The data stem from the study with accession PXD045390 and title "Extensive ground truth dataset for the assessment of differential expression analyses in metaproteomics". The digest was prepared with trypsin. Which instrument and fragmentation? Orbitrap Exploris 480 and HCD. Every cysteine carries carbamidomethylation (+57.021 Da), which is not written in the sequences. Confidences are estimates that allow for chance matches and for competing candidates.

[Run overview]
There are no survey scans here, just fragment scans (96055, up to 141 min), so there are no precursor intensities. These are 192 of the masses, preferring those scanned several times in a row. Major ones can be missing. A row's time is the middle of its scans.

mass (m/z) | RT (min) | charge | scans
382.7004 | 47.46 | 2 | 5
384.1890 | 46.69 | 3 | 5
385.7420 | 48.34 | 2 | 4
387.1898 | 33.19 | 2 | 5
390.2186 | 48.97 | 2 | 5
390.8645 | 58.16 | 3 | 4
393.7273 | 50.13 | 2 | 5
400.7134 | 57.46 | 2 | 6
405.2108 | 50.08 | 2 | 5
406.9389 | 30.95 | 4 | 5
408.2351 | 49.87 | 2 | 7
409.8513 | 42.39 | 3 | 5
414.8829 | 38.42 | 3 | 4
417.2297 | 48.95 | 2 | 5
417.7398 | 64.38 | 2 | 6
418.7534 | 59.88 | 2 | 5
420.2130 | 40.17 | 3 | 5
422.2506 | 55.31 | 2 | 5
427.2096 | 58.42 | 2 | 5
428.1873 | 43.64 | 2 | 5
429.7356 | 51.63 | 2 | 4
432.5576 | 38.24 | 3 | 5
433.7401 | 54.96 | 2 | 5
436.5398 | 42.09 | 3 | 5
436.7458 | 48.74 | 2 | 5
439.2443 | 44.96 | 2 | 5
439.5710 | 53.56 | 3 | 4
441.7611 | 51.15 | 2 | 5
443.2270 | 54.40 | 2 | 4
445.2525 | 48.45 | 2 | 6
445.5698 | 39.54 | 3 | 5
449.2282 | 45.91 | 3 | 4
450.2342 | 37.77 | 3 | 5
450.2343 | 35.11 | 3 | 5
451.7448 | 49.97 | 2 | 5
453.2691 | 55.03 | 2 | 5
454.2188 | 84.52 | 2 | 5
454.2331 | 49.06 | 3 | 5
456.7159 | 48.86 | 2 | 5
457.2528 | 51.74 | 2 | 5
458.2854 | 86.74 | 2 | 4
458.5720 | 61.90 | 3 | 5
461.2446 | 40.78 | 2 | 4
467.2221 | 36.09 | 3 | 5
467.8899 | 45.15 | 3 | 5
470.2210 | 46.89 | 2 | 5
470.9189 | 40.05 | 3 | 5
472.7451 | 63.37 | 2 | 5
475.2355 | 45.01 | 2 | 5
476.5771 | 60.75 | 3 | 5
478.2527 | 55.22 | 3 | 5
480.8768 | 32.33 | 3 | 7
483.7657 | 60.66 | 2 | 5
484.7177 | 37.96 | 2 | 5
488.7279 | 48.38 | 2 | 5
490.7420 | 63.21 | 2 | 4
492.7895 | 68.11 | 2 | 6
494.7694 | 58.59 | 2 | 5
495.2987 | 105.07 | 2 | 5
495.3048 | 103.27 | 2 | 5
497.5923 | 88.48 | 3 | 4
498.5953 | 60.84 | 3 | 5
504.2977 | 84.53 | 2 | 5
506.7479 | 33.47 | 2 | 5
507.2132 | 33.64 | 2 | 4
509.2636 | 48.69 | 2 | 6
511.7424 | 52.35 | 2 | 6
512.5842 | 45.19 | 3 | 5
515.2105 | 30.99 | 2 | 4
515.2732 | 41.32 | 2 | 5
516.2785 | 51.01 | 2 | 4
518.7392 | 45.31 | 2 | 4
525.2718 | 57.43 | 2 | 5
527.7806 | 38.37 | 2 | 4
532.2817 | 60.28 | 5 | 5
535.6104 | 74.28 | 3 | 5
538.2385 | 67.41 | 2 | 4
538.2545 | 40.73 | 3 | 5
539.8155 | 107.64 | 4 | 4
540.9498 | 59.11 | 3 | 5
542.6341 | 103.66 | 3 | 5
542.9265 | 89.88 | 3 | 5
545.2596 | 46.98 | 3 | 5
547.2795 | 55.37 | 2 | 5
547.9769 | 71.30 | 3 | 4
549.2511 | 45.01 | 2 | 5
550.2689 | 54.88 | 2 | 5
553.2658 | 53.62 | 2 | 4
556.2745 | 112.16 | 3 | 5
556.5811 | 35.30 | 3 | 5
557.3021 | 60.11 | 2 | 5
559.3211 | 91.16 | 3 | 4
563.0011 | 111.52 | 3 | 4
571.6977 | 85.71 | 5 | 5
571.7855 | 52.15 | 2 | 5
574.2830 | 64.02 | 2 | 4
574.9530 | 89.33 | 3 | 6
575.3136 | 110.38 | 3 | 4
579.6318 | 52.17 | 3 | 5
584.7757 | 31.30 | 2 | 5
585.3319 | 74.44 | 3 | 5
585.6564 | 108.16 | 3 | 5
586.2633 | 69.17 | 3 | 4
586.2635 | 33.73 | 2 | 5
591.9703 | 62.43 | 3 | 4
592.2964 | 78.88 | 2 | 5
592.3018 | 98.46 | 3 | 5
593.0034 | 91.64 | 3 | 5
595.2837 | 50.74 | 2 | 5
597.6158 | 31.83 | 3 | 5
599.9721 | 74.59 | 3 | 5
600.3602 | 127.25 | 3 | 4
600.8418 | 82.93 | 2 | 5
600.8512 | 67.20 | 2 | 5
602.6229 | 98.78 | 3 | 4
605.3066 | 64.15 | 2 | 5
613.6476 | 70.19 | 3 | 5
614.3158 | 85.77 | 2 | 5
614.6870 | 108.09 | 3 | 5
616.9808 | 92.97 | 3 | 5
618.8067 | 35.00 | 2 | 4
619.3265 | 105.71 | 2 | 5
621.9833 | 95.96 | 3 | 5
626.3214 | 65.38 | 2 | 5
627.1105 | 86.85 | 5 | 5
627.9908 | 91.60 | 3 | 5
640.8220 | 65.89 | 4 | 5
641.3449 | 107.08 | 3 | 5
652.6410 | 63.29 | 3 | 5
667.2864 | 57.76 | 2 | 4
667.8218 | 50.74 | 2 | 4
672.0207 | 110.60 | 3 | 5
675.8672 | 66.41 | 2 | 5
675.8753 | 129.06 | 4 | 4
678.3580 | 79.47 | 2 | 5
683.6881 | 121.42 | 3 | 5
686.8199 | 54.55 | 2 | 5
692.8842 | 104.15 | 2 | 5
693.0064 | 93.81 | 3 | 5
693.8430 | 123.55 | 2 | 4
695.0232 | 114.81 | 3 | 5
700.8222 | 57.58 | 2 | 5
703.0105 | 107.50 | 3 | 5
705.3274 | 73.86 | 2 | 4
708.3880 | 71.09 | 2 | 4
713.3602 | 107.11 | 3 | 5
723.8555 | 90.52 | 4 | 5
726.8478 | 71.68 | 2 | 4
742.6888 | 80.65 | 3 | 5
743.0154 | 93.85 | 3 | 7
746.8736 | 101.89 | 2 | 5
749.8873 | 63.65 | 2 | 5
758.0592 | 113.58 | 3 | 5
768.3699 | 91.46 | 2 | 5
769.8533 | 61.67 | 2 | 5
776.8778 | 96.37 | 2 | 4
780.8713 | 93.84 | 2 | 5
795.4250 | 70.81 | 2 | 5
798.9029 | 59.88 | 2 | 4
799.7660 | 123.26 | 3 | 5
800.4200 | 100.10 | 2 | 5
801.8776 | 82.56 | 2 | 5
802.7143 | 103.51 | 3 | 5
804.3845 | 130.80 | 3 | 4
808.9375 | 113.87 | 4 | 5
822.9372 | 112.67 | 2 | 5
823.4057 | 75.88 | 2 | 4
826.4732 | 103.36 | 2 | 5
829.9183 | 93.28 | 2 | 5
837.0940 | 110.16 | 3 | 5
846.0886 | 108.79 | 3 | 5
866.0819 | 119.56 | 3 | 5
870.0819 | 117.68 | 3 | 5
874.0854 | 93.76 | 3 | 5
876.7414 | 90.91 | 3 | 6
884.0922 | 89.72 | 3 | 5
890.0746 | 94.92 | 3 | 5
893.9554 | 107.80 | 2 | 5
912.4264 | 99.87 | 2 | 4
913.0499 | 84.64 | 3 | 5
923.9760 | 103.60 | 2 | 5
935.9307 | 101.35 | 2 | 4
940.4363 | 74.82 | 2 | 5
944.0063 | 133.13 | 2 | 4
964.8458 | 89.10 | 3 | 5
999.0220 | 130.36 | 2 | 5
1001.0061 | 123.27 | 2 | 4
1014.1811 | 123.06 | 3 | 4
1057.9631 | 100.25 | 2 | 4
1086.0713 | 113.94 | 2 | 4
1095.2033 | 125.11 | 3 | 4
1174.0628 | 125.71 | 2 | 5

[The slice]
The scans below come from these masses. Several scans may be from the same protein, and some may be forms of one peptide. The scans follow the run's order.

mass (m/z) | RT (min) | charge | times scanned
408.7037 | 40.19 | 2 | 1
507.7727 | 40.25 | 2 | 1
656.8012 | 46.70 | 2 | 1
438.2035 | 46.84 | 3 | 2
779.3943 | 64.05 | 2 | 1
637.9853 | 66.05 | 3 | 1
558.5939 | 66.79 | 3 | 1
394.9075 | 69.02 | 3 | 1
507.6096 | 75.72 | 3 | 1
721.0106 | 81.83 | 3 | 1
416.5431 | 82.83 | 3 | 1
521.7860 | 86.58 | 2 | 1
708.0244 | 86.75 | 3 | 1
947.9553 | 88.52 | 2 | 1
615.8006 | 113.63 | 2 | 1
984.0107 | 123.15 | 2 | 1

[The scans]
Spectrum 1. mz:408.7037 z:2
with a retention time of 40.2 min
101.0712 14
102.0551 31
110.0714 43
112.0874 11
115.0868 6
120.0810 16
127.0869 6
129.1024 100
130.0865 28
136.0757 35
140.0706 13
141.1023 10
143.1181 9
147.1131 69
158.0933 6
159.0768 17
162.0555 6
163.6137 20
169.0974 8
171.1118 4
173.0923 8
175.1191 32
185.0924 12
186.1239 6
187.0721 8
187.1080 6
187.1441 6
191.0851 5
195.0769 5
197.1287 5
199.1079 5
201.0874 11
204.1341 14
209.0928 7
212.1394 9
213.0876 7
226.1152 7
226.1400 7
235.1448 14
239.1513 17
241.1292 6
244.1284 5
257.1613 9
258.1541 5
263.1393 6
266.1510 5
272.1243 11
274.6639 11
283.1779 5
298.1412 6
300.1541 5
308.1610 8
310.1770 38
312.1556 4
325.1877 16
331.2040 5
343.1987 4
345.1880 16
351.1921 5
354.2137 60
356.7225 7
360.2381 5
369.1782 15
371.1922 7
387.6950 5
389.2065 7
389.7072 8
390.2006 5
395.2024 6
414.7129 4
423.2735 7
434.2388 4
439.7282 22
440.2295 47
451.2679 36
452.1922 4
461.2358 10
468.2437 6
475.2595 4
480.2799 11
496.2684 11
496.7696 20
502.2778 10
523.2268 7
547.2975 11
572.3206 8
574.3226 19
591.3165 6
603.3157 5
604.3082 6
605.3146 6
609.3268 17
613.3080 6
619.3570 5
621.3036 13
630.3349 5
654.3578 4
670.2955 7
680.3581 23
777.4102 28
Fragment assignments:
- 147.1131: y1 +K
- 502.2778: y4 +HAF
- 630.3349: y5 +Q
- 351.1921: y6(2+) +A
- 187.0721: b2 +DA
- 452.1922: b4 +QH
- 523.2268: b5 +A
- 670.2955: b6 +F
- 129.1024: y1-H2O
- 130.0865: y1-NH3
- 613.3080: y5-NH3
- 159.0768: a2
- 101.0712: imm(Q)
- 110.0714: imm(H)
- 120.0810: imm(F)
Putative IDs:
1) DAQHAFK [fairly high]

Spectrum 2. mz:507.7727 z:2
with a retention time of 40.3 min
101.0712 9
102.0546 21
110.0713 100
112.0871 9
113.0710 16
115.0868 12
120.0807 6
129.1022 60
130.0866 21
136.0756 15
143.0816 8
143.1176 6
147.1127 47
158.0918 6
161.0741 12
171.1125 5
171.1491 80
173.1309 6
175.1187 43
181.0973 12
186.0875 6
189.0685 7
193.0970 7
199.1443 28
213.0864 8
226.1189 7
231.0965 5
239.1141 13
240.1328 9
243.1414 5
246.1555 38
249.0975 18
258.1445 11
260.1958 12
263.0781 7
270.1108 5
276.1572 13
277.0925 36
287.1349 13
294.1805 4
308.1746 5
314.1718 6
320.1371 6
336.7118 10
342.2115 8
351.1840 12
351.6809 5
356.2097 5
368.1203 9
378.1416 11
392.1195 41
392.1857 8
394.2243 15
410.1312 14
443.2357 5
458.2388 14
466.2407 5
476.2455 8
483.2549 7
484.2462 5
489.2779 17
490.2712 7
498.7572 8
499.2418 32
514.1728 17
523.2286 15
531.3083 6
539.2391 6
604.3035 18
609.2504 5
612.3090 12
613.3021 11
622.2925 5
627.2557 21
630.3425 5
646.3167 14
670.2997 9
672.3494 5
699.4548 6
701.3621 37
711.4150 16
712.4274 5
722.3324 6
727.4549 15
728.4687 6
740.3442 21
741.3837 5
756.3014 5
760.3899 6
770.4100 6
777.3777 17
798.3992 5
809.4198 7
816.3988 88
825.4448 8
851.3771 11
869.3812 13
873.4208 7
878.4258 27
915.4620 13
Compared with scan 1, the neutral mass is about 198.14 Da heavier. Shared peaks include that scan's y1, y5 and y6(2+).
Fragment assignments:
- 147.1127: y1 +K
- 294.1805: y2 +F
- 630.3425: y5 +QHA
- 701.3621: y6 +A
- 351.1840: y6(2+)
- 816.3988: y7 +D
- 915.4620: y8 +V
- 458.2388: y8(2+)
- 199.1443: b2 +VV
- 314.1718: b3 +D
- 129.1022: y1-H2O
- 130.0866: y1-NH3
- 613.3021: y5-NH3
- 798.3992: y7-H2O
- 171.1491: a2
- 498.7572: precursor-H2O(2+)
- 101.0712: imm(Q)
- 110.0713: imm(H)
- 120.0807: imm(F)
Putative IDs:
1) VVDAQHAFK [fairly high]
Apparently also in the isolation window: HTCDLLEK, 2+, precursor 508.25. Ions: b2 239.1141, y2 276.1572, b4 514.1728, b5 627.2557, b6 740.3442, y6 777.3777, b7 869.3812, y7 878.4258

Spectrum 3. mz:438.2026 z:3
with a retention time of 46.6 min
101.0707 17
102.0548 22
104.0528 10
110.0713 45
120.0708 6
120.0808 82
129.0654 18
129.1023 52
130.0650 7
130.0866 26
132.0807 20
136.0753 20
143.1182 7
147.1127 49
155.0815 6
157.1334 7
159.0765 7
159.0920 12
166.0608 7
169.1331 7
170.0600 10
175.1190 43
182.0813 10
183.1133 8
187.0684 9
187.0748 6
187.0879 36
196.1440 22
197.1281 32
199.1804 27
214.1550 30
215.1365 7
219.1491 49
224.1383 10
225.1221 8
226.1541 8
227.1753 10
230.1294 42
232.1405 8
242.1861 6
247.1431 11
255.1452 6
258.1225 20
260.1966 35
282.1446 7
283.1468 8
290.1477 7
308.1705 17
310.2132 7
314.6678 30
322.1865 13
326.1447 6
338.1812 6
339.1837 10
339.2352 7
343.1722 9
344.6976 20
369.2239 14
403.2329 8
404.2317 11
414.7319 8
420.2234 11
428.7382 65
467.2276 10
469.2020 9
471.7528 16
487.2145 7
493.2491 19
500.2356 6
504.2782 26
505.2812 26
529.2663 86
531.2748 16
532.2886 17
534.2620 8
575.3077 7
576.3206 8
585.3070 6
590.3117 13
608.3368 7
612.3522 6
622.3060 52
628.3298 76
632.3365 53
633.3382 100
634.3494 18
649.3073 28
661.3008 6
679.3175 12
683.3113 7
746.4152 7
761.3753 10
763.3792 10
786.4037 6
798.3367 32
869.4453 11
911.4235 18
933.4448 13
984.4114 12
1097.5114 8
Fragment assignments:
- 175.1190: y1 +R
- 322.1865: y2 +F
- 493.2491: y4 +GN
- 679.3175: y6 +GE
- 487.2145: b5
- 661.3008: y6-H2O
- 469.2020: b5-H2O
- 102.0548: imm(E)
- 120.0808: imm(F)
Putative IDs:
1) KGDEGFGEGNFR [fairly high]

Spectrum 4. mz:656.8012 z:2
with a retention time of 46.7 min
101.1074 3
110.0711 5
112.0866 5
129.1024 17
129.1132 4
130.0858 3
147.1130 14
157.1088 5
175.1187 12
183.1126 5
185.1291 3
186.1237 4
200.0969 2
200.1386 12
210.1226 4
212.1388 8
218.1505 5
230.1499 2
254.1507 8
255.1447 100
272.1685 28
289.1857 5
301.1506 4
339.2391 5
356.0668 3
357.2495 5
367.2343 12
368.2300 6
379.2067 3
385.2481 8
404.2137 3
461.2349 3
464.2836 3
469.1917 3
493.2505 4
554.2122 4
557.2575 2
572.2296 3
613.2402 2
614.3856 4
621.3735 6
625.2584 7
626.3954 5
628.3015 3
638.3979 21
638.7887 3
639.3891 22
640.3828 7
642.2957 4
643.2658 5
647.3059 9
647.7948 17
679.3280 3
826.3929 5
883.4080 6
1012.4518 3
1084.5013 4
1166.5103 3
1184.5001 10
Same neutral mass as scan 3, in a different charge state and at about the same time. The peaks in common include that scan's y1, y4 and y6.
Fragment assignments:
- 175.1187: y1 +R
- 493.2505: y4 +GNF
- 679.3280: y6 +GE
- 826.3929: y7 +F
- 883.4080: y8 +G
- 1012.4518: y9 +E
- 1184.5001: y11 +GD
- 186.1237: b2 +KG
- 301.1506: b3 +D
- 157.1088: y1-H2O
- 101.1074: a1
- 647.7948: precursor-H2O(2+)
- 112.0866: imm(R-NH3)
- 129.1132: imm(R)
Putative IDs:
1) KGDEGFGEGNFR [fairly high]

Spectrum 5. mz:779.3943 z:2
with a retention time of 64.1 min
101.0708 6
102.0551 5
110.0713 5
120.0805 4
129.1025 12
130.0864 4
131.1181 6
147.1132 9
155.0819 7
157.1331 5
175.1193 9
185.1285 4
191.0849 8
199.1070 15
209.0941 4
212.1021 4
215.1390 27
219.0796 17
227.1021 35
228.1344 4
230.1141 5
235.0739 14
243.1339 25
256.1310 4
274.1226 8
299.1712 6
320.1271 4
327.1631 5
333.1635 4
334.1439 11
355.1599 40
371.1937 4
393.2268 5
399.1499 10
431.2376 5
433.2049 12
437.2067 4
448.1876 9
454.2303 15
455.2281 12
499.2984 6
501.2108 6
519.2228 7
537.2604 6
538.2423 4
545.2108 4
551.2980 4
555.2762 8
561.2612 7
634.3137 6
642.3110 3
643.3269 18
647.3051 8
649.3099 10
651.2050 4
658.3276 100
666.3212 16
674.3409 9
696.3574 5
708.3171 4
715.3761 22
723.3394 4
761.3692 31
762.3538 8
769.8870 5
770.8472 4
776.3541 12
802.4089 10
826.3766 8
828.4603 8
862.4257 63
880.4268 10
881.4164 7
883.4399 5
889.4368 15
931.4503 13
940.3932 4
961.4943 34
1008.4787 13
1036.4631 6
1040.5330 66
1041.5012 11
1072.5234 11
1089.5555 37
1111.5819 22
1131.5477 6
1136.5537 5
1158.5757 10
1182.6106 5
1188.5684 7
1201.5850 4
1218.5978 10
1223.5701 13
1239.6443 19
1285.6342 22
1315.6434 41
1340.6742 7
Fragment assignments:
- 147.1132: y1 +K
- 433.2049: y4 +GND
- 561.2612: y5 +Q
- 674.3409: y6 +L
- 761.3692: y7 +S
- 862.4257: y8 +T
- 961.4943: y9 +V
- 1089.5555: y10 +Q
- 1218.5978: y11 +E
- 1315.6434: y12 +P
- 658.3276: y12(2+)
- 243.1339: b2 +LE
- 696.3574: b6
- 1182.6106: b11
- 129.1025: y1-H2O
- 130.0864: y1-NH3
- 1072.5234: y10-NH3
- 1201.5850: y11-NH3
- 215.1390: a2
- 299.1712: int LQG
- 355.1599: int PEQ
- 454.2303: int PEQV
- 555.2762: int PEQVT
- 642.3110: int PEQVTS
- 101.0708: imm(Q)
- 102.0551: imm(E)
Putative IDs:
1) LEPEQVTSLQGNDK [high]

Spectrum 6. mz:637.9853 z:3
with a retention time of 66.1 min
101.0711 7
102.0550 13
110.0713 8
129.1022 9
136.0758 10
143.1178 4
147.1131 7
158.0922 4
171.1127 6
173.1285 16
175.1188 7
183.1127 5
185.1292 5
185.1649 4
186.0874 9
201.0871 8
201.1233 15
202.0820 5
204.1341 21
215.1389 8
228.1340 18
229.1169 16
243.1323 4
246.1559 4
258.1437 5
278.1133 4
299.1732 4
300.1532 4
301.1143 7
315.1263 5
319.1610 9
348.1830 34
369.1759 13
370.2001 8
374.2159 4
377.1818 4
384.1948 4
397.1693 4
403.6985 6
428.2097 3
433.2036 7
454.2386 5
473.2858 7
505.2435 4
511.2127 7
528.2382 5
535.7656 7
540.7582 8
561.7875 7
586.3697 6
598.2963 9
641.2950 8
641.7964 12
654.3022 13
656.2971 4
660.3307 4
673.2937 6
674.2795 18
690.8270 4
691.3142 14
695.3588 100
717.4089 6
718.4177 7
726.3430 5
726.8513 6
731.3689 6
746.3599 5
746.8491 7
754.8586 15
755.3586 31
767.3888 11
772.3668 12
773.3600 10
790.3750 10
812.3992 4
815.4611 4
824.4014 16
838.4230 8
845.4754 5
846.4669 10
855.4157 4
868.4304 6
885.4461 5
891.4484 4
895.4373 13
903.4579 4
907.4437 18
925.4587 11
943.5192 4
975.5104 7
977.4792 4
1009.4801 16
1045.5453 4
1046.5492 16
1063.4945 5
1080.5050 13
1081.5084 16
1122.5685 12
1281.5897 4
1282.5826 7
Fragment assignments:
- 175.1188: y1 +R
- 246.1559: y2 +A
- 695.3588: y7
- 348.1830: y7(2+)
- 824.4014: y8 +E
- 895.4373: y9 +A
- 1009.4801: y10 +N
- 505.2435: y10(2+)
- 1122.5685: y11 +L
- 561.7875: y11(2+)
- 186.0874: b2 +QG
- 301.1143: b3 +D
- 528.2382: b5 +IN
- 790.3750: b7 +YV
- 903.4579: b8 +L
- 403.6985: y8-H2O(2+)
- 855.4157: y16-NH3(2+)
- 397.1693: b4-NH3
- 511.2127: b5-NH3
- 673.2937: b6-H2O
- 674.2795: b6-NH3
- 772.3668: b7-H2O
- 885.4461: b8-H2O
- 101.0711: a1
- 158.0922: a2
- 299.1732: int LNA
- 377.1818: int NYV
- 102.0550: imm(E)
- 110.0713: imm(H)
- 136.0758: imm(Y)
Putative IDs:
1) QGDINYVLNAEPGSHAAR [high]
Apparently also in the isolation window: LVHGSCLASIGAVSNPDHANINDGK, 4+, precursor 637.31. Ions: y1 147.1131, y2 204.1341, y3 319.1610, y4 433.2036, b6 654.3022, y6 660.3307, y7 731.3689, b7 767.3888, b8 838.4230, y8 868.4304, b9 925.4587, y10 1080.5050, y12 1281.5897

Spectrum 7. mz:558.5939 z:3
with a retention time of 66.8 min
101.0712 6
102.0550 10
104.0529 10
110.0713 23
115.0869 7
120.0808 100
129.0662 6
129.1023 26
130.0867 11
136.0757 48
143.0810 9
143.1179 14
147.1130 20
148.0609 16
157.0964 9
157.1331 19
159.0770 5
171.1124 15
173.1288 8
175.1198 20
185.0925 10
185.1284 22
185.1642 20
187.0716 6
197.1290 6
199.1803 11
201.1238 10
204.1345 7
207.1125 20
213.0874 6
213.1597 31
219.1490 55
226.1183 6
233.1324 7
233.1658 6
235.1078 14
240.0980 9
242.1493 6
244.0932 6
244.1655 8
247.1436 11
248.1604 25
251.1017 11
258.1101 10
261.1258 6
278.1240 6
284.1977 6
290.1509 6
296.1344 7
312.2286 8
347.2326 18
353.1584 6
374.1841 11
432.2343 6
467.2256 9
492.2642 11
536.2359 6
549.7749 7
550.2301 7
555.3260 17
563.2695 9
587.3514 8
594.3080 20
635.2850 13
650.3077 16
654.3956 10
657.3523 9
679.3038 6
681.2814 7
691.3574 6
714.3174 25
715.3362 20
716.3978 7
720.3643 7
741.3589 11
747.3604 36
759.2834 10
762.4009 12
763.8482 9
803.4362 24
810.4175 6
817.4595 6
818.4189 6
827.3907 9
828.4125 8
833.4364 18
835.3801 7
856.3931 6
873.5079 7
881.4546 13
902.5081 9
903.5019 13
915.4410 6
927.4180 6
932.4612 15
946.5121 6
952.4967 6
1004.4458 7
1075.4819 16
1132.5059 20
Fragment assignments:
- 175.1198: y1 +R
- 432.2343: y3 +AW
- 563.2695: y4 +M
- 650.3077: y5 +S
- 747.3604: y6 +P
- 374.1841: y6(2+)
- 1075.4819: y9 +PCA
- 1132.5059: y10 +G
- 635.2850: y11(2+) +H
- 714.3174: y13(2+) +AS
- 763.8482: y14(2+) +V
- 247.1436: b2 +FV
- 927.4180: b9
- 219.1490: a2
- 278.1240: int ASH-H2O
- 296.1344: int ASH
- 353.1584: int ASHG
- 104.0529: imm(M)
- 110.0713: imm(H)
- 120.0808: imm(F)
Putative IDs:
1) FVASHGPCAPSMAWR [high]
Apparently also in the isolation window: GIIAASTLEGGK, 2+, precursor 558.82. Ions: y1 147.1130, b2 171.1124, y2 204.1345, b3 284.1977, y7 691.3574, y8 762.4009, y9 833.4364

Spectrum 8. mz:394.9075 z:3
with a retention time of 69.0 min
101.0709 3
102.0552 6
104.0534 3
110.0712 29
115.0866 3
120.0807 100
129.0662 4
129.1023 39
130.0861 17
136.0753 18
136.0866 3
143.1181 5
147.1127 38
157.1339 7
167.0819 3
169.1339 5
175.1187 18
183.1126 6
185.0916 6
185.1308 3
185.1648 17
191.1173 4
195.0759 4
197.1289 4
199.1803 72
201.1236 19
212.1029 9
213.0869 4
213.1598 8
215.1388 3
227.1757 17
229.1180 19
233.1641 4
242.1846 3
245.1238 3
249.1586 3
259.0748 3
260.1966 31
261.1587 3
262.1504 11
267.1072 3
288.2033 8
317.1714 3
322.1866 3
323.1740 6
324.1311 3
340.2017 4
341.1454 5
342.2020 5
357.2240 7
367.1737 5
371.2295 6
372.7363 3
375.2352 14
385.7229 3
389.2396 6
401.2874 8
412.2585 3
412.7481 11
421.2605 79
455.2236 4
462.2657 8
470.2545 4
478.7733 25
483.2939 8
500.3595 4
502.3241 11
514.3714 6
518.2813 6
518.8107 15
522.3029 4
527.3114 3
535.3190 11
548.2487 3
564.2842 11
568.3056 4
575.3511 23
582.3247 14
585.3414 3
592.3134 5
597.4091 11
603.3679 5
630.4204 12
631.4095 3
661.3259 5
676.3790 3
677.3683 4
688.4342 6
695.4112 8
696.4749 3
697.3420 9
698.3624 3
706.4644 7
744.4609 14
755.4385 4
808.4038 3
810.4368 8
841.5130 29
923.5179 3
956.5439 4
Fragment assignments:
- 147.1127: y1 +K
- 260.1966: y2 +I
- 389.2396: y3 +E
- 502.3241: y4 +L
- 630.4204: y5 +K
- 744.4609: y6 +N
- 372.7363: y6(2+)
- 841.5130: y7 +P
- 421.2605: y7(2+)
- 956.5439: y8 +D
- 478.7733: y8(2+)
- 535.3190: y9(2+) +L
- 227.1757: b2 +LL
- 342.2020: b3 +D
- 923.5179: b8
- 462.2657: b8(2+)
- 518.8107: b9(2+) +I
- 129.1023: y1-H2O
- 130.0861: y1-NH3
- 242.1846: y2-H2O
- 371.2295: y3-H2O
- 412.2585: y7-H2O(2+)
- 412.7481: y7-NH3(2+)
- 470.2545: y8-NH3(2+)
- 199.1803: a2
- 455.2236: int DPNK
- 582.3247: int PNKLE
- 695.4112: int PNKLEI
- 102.0552: imm(E)
Putative IDs:
1) LLDPNKLEIK [high]

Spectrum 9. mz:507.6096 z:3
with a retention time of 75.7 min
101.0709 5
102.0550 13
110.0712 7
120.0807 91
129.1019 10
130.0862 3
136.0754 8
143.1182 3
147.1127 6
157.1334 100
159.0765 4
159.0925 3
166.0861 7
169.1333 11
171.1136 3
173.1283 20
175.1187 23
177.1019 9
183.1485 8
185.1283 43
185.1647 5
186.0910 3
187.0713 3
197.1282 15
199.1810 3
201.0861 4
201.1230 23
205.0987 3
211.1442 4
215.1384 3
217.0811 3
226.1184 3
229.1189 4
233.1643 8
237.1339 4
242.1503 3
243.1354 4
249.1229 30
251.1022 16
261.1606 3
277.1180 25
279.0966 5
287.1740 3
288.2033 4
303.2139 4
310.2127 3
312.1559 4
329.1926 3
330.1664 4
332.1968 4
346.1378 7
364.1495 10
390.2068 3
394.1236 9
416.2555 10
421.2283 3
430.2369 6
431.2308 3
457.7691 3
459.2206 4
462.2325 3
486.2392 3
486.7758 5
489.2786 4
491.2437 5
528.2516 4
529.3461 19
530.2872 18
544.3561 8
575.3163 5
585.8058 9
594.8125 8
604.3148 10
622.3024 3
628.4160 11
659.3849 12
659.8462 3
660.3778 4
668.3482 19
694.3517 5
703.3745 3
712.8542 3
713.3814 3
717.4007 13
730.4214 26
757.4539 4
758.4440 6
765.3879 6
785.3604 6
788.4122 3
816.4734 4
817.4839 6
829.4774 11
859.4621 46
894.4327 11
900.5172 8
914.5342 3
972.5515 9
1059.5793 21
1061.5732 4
Fragment assignments:
- 175.1187: y1 +R
- 303.2139: y2 +K
- 544.3561: y4 +QI
- 659.3849: y5 +D
- 730.4214: y6 +A
- 859.4621: y7 +E
- 430.2369: y7(2+)
- 972.5515: y8 +I
- 486.7758: y8(2+)
- 1059.5793: y9 +S
- 594.8125: y10(2+) +E
- 668.3482: y11(2+) +F
- 185.1283: b2 +AL
- 332.1968: b3 +F
- 421.2283: y7-H2O(2+)
- 585.8058: y10-H2O(2+)
- 157.1334: a2
- 159.0765: int AD-CO
- 173.1283: int SI-CO
- 187.0713: int AD
- 201.0861: int EA
- 201.1230: int SI
- 215.1384: int IE-CO
- 217.0811: int ES
- 233.1643: int LF-CO
- 242.1503: int QI
- 243.1354: int IE
- 249.1229: int FE-CO
- 261.1606: int LF
- 277.1180: int FE
- 312.1559: int ESI-H2O
- 330.1664: int ESI
- 346.1378: int FES-H2O
- 364.1495: int FES
- 101.0709: imm(Q)
- 102.0550: imm(E)
- 120.0807: imm(F)
Putative IDs:
1) ALFESIEADQIKR with an M+1 precursor [high]

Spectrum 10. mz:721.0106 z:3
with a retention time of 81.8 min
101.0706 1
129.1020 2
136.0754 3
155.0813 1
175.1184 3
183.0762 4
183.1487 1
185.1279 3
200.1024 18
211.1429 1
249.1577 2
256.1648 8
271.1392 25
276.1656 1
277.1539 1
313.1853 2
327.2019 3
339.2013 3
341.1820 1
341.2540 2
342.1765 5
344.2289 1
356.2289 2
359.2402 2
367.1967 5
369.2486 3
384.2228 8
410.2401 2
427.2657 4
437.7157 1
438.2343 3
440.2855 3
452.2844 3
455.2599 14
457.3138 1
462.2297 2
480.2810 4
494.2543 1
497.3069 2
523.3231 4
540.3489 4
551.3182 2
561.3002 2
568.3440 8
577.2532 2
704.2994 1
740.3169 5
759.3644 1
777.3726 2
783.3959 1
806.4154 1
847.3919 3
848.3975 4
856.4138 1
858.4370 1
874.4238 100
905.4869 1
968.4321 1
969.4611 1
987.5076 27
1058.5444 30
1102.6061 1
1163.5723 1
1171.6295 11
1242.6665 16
Fragment assignments:
- 175.1184: y1 +R
- 462.2297: y4 +ATD
- 577.2532: y5 +D
- 740.3169: y6 +Y
- 968.4321: y8 +DI
- 806.4154: b8
- 905.4869: b9 +V
- 101.0706: imm(Q)
- 136.0754: imm(Y)
Putative IDs:
1) GEGIQHIAVGTEDIYDATDR with an M+1 precursor [fairly high]

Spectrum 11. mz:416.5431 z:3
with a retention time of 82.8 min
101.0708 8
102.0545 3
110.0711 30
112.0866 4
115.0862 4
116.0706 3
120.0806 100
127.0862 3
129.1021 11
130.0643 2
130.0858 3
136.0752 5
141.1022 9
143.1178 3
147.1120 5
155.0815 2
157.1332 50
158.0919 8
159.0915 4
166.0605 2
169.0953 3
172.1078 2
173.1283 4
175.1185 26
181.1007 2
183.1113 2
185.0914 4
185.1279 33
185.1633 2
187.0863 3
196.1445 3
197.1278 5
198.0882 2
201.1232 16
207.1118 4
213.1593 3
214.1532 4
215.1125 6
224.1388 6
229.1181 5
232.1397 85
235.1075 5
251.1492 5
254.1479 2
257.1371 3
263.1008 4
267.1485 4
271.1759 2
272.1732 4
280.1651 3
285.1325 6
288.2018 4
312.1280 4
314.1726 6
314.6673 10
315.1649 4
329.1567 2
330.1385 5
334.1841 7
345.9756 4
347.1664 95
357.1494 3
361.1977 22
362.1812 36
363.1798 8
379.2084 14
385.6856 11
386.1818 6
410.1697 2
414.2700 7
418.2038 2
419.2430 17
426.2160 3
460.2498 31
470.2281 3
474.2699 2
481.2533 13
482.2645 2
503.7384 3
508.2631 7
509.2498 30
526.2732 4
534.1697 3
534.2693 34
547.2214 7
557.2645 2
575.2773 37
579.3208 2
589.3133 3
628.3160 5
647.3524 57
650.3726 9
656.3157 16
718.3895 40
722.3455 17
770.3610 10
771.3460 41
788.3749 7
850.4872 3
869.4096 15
Fragment assignments:
- 175.1185: y1 +R
- 232.1397: y2 +G
- 347.1664: y3 +D
- 460.2498: y4 +I
- 575.2773: y5 +D
- 722.3455: y6 +F
- 869.4096: y7 +F
- 503.7384: y8(2+) +H
- 379.2084: b3 +QIH
- 526.2732: b4 +F
- 788.3749: b6 +FD
- 158.0919: y1-NH3
- 215.1125: y2-NH3
- 329.1567: y3-H2O
- 330.1385: y3-NH3
- 557.2645: y5-H2O
- 224.1388: b2-H2O
- 361.1977: b3-H2O
- 362.1812: b3-NH3
- 181.1007: b3-H2O(2+)
- 508.2631: b4-H2O
- 509.2498: b4-NH3
- 656.3157: b5-NH3
- 770.3610: b6-H2O
- 771.3460: b6-NH3
- 385.6856: b6-H2O(2+)
- 101.0708: a1
- 214.1532: a2
- 201.1232: int DI-CO
- 229.1181: int DI
- 235.1075: int FD-CO
- 251.1492: int IH
- 257.1371: int HF-CO
- 263.1008: int FD
- 285.1325: int HF
- 410.1697: int FFD
- 110.0711: imm(H)
- 112.0866: imm(R-NH3)
- 120.0806: imm(F)
Putative IDs:
1) QIHFFDIDGR [high]

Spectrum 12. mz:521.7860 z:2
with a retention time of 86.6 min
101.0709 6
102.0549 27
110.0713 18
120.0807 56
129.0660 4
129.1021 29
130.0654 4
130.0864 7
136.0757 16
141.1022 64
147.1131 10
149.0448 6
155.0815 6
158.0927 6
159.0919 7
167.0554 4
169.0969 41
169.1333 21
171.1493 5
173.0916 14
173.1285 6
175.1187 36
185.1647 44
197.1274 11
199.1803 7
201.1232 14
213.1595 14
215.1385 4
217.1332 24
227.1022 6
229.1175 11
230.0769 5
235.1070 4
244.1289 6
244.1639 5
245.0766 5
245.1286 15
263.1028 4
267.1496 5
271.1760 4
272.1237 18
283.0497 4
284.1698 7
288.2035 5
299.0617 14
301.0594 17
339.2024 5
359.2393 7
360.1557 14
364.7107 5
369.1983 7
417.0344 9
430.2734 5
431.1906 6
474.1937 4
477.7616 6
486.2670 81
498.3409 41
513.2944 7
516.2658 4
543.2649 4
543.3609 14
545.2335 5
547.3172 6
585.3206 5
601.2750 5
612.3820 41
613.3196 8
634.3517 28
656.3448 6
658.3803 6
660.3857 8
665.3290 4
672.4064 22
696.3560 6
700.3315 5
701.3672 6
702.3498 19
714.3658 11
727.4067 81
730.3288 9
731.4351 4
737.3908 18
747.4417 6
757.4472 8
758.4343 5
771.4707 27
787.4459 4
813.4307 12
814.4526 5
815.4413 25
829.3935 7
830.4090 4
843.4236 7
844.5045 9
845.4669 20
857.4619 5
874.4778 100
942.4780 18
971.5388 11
Fragment assignments:
- 175.1187: y1 +R
- 288.2035: y2 +I
- 498.3409: y4 +PL
- 612.3820: y5 +N
- 727.4067: y6 +D
- 874.4778: y7 +F
- 971.5388: y8 +P
- 486.2670: y8(2+)
- 169.0969: b2 +AP
- 431.1906: b4 +FD
- 545.2335: b5 +N
- 158.0927: y1-NH3
- 271.1760: y2-NH3
- 857.4619: y7-NH3
- 477.7616: y8-NH3(2+)
- 141.1022: a2
- 217.1332: int PF-CO
- 230.0769: int DN
- 235.1070: int FD-CO
- 245.1286: int PF
- 263.1028: int FD
- 360.1557: int PFD
- 120.0807: imm(F)
Putative IDs:
1) APFDNPLIR [high]
Apparently also in the isolation window: DGVVEIAAIR, 2+, precursor 521.79. Ions: b3 272.1237, y3 359.2393, y4 430.2734, y5 543.3609, b6 613.3196, y6 672.4064, y7 771.4707

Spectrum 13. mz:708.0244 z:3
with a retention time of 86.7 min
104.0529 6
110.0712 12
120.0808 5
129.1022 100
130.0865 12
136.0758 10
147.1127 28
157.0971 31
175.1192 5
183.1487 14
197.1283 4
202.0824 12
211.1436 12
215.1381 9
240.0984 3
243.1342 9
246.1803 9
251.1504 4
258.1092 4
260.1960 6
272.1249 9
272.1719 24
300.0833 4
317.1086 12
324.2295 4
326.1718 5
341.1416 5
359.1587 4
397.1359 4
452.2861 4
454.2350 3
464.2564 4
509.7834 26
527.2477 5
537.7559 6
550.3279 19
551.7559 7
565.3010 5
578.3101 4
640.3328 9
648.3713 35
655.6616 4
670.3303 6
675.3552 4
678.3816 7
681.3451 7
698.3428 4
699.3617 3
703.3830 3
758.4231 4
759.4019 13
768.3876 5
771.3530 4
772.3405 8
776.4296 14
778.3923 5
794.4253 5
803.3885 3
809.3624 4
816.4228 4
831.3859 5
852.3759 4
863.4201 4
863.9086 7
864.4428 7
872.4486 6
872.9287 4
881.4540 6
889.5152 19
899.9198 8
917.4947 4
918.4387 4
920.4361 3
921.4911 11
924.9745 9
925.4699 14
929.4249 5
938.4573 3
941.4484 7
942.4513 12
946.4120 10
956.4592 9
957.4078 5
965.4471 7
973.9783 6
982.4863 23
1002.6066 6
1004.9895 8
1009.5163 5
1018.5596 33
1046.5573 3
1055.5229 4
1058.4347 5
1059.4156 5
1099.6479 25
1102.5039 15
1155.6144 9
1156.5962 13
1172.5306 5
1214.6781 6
Fragment assignments:
- 147.1127: y1 +K
- 260.1960: y2 +L
- 681.3451: y5 +EEY
- 794.4253: y6 +I
- 1009.5163: y8 +SQ
- 899.9198: y15(2+)
- 956.4592: y16(2+) +L
- 1004.9895: y17(2+) +P
- 670.3303: y17(3+)
- 211.1436: b2 +IP
- 324.2295: b3 +L
- 129.1022: y1-H2O
- 130.0865: y1-NH3
- 776.4296: y6-H2O
- 183.1487: a2
- 136.0758: imm(Y)
Putative IDs:
1) IPLNESKDDTSQIEEYLK [high]

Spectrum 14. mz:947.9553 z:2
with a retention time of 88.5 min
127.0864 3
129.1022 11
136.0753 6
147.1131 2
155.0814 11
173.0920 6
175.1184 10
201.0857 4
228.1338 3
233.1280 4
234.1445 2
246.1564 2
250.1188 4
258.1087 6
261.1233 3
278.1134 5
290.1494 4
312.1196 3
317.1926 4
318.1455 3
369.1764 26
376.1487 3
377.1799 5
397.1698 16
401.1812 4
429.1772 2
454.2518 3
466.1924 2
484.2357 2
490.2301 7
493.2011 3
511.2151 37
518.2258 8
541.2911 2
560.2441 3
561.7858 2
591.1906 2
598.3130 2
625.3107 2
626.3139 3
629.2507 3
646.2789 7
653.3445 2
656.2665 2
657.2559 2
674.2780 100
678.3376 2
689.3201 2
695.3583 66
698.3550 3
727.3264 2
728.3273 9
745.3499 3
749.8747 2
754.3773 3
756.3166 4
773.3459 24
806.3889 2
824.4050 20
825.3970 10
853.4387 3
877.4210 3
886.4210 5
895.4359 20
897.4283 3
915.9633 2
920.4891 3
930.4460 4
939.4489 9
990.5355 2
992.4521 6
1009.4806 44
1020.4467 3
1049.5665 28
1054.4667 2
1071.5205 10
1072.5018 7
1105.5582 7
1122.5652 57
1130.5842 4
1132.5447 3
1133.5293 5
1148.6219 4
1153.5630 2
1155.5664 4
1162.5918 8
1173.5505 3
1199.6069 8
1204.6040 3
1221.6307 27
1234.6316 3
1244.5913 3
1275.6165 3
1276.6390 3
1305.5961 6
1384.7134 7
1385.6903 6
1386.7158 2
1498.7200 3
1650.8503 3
Relative to scan 6, this peptide measures about 17.04 Da lighter. Shared peaks include that scan's y1, y2, y7, y8, y9, y10, y11 and y11(2+). Moved by the same mass: scan 6's b7 to 773.3459, b8 to 886.4210.
Fragment assignments:
- 175.1184: y1 +R
- 246.1564: y2 +A
- 317.1926: y3 +A
- 454.2518: y4 +H
- 541.2911: y5 +S
- 598.3130: y6 +G
- 695.3583: y7 +P
- 824.4050: y8 +E
- 895.4359: y9 +A
- 1009.4806: y10 +N
- 1122.5652: y11 +L
- 561.7858: y11(2+)
- 1221.6307: y12 +V
- 1384.7134: y13 +Y
- 1498.7200: y14 +N
- 749.8747: y14(2+)
- 397.1698: b4
- 511.2151: b5 +N
- 674.2780: b6 +Y
- 773.3459: b7 +V
- 886.4210: b8 +L
- 1071.5205: b10 +NA
- 678.3376: y7-NH3
- 806.3889: y8-H2O
- 877.4210: y9-H2O
- 992.4521: y10-NH3
- 1204.6040: y12-NH3
- 493.2011: b5-H2O
- 656.2665: b6-H2O
- 657.2559: b6-NH3
- 756.3166: b7-NH3
- 369.1764: a4
- 646.2789: a6
- 745.3499: a7
- 939.4489: precursor-NH3(2+)
- 127.0864: int PG-CO
- 155.0814: int PG
- 173.0920: int AE-CO
- 201.0857: int AE
- 228.1338: int IN
- 250.1188: int NY-CO
- 278.1134: int NY
- 377.1799: int NYV
- 136.0753: imm(Y)
Putative IDs:
1) (pyro)-QGDINYVLNAEPGSHAAR [high]

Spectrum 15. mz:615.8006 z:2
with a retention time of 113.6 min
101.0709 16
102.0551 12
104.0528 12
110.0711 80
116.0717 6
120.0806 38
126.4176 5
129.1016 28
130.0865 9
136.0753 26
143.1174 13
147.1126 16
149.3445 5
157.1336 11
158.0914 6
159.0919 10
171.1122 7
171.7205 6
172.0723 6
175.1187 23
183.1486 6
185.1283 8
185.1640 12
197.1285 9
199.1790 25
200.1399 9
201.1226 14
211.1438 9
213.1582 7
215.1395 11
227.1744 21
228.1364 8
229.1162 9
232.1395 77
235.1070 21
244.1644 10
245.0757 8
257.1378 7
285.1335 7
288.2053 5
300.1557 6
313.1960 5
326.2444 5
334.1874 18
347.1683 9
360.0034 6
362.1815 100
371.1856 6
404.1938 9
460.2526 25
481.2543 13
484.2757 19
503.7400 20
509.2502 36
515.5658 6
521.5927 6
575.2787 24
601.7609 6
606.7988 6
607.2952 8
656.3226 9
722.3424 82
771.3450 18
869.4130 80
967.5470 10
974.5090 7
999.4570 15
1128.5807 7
Against scan 11, the neutral mass is about 17.02 Da lighter. Shared peaks include that scan's y1, y2, y3, y4, y5, y6, y7 and y8(2+). Shifted by that mass: scan 11's b3 to 362.1815, b4 to 509.2502, b6 to 771.3450.
Fragment assignments:
- 175.1187: y1 +R
- 232.1395: y2 +G
- 347.1683: y3 +D
- 460.2526: y4 +I
- 575.2787: y5 +D
- 722.3424: y6 +F
- 869.4130: y7 +F
- 503.7400: y8(2+) +H
- 362.1815: b3 +(pyro)-QIH
- 509.2502: b4 +F
- 656.3226: b5 +F
- 771.3450: b6 +D
- 999.4570: b8 +ID
- 158.0914: y1-NH3
- 197.1285: a2
- 334.1874: a3
- 481.2543: a4
- 606.7988: precursor-H2O(2+)
- 201.1226: int DI-CO
- 229.1162: int DI
- 257.1378: int HF-CO
- 285.1335: int HF
- 101.0709: imm(Q)
- 110.0711: imm(H)
- 120.0806: imm(F)
- 607.2952: precursor-H2O(2+) 13C
Putative IDs:
1) (pyro)-QIHFFDIDGR [high]

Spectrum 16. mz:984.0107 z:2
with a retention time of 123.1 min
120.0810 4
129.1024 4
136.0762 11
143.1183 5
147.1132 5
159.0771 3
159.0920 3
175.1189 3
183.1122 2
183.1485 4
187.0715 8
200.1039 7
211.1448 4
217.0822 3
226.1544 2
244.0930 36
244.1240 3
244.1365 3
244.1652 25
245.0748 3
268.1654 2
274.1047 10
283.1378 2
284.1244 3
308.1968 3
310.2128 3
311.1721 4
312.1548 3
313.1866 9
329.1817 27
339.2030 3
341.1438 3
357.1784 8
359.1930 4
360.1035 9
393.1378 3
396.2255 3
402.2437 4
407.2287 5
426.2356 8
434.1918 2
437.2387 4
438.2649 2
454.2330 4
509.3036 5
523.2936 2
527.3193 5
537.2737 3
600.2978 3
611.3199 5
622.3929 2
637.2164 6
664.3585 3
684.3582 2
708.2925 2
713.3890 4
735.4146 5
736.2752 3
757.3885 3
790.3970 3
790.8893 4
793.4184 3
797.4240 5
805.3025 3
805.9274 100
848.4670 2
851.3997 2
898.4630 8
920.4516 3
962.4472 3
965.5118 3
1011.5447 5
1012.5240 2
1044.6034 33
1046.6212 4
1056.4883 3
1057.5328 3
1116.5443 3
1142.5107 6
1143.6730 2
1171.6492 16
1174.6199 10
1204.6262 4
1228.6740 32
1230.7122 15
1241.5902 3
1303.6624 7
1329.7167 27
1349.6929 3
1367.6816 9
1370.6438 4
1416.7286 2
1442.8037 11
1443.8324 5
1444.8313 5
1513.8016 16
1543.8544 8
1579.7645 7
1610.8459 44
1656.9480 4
Fragment assignments:
- 147.1132: y1 +K
- 244.1652: y2 +P
- 407.2287: y3 +Y
- 611.3199: y5 +GF
- 797.4240: y7 +SV
- 898.4630: y8 +T
- 1011.5447: y9 +I
- 1174.6199: y10 +Y
- 1303.6624: y11 +E
- 1416.7286: y12 +L
- 1513.8016: y13 +P
- 757.3885: y13(2+)
- 1610.8459: y14 +P
- 805.9274: y14(2+)
- 187.0715: b2 +GE
- 244.0930: b3 +G
- 357.1784: b4 +L
- 454.2330: b5 +P
- 664.3585: b7 +PL
- 793.4184: b8 +E
- 129.1024: y1-H2O
- 226.1544: y2-H2O
- 537.2737: y4-NH3
- 159.0771: a2
- 329.1817: a4
- 426.2356: a5
- 183.1485: int LP-CO
- 211.1448: int LP
- 268.1654: int GLP
- 308.1968: int LPP
- 437.2387: int PPLE
- 713.3890: int PPLEYI
- 120.0810: imm(F)
- 136.0762: imm(Y)
Putative IDs:
1) GEGLPPLEYITSVGFYPK [high]
Apparently also in the isolation window: DEDYGGVSVPVISTWTLK, 2+, precursor 983.49. Ions: b2 245.0748, b3 360.1035, b7 736.2752, y9 1044.6034, y10 1143.6730, y11 1230.7122

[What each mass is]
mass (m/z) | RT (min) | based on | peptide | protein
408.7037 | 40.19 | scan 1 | DAQHAFK | 4-hydroxyphenylpyruvate dioxygenase (Q1MI53)
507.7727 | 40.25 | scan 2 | VVDAQHAFK | 4-hydroxyphenylpyruvate dioxygenase (Q1MI53)
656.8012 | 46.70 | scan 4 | KGDEGFGEGNFR | 4-hydroxyphenylpyruvate dioxygenase (Q1MI53)
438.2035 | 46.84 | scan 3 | KGDEGFGEGNFR | 4-hydroxyphenylpyruvate dioxygenase (Q1MI53)
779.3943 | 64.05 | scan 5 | LEPEQVTSLQGNDK | Component of ABC transporter (Q1M4U3)
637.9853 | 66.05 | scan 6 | QGDINYVLNAEPGSHAAR | 4-hydroxyphenylpyruvate dioxygenase (Q1MI53)
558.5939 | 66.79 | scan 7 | FVASHGPCAPSMAWR | 4-hydroxyphenylpyruvate dioxygenase (Q1MI53)
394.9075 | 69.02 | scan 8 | LLDPNKLEIK | Component of ABC transporter (Q1M4U3)
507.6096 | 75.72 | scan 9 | ALFESIEADQIKR with an M+1 precursor | 4-hydroxyphenylpyruvate dioxygenase (Q1MI53)
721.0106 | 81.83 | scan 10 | GEGIQHIAVGTEDIYDATDR with an M+1 precursor | 4-hydroxyphenylpyruvate dioxygenase (Q1MI53)
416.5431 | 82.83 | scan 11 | QIHFFDIDGR | 4-hydroxyphenylpyruvate dioxygenase (Q1MI53)
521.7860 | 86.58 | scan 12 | APFDNPLIR | Component of ABC transporter (Q1M4U3)
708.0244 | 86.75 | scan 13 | IPLNESKDDTSQIEEYLK | 4-hydroxyphenylpyruvate dioxygenase (Q1MI53)
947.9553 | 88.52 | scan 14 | (pyro)-QGDINYVLNAEPGSHAAR | 4-hydroxyphenylpyruvate dioxygenase (Q1MI53)
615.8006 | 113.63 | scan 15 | (pyro)-QIHFFDIDGR | 4-hydroxyphenylpyruvate dioxygenase (Q1MI53)
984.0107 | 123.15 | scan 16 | GEGLPPLEYITSVGFYPK | Component of ABC transporter (Q1M4U3)

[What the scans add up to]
- Scans 1, 2, 3, 4, 6, 7, 9, 10, 11, 13, 14 and 15: 9 peptides of 4-hydroxyphenylpyruvate dioxygenase (RL1863, Q1MI53, Rhizobium johnstonii). These scans cover residues 62-103, 195-204, 222-239, 243-262 and 337-361 of its 369 residues.
- Scans 5, 8, 12 and 16: 4 peptides of Component of ABC transporter (pRL120164, Q1M4U3, Rhizobium johnstonii). These scans cover residues 98-107, 260-273, 294-302 and 362-379 of its 527 residues.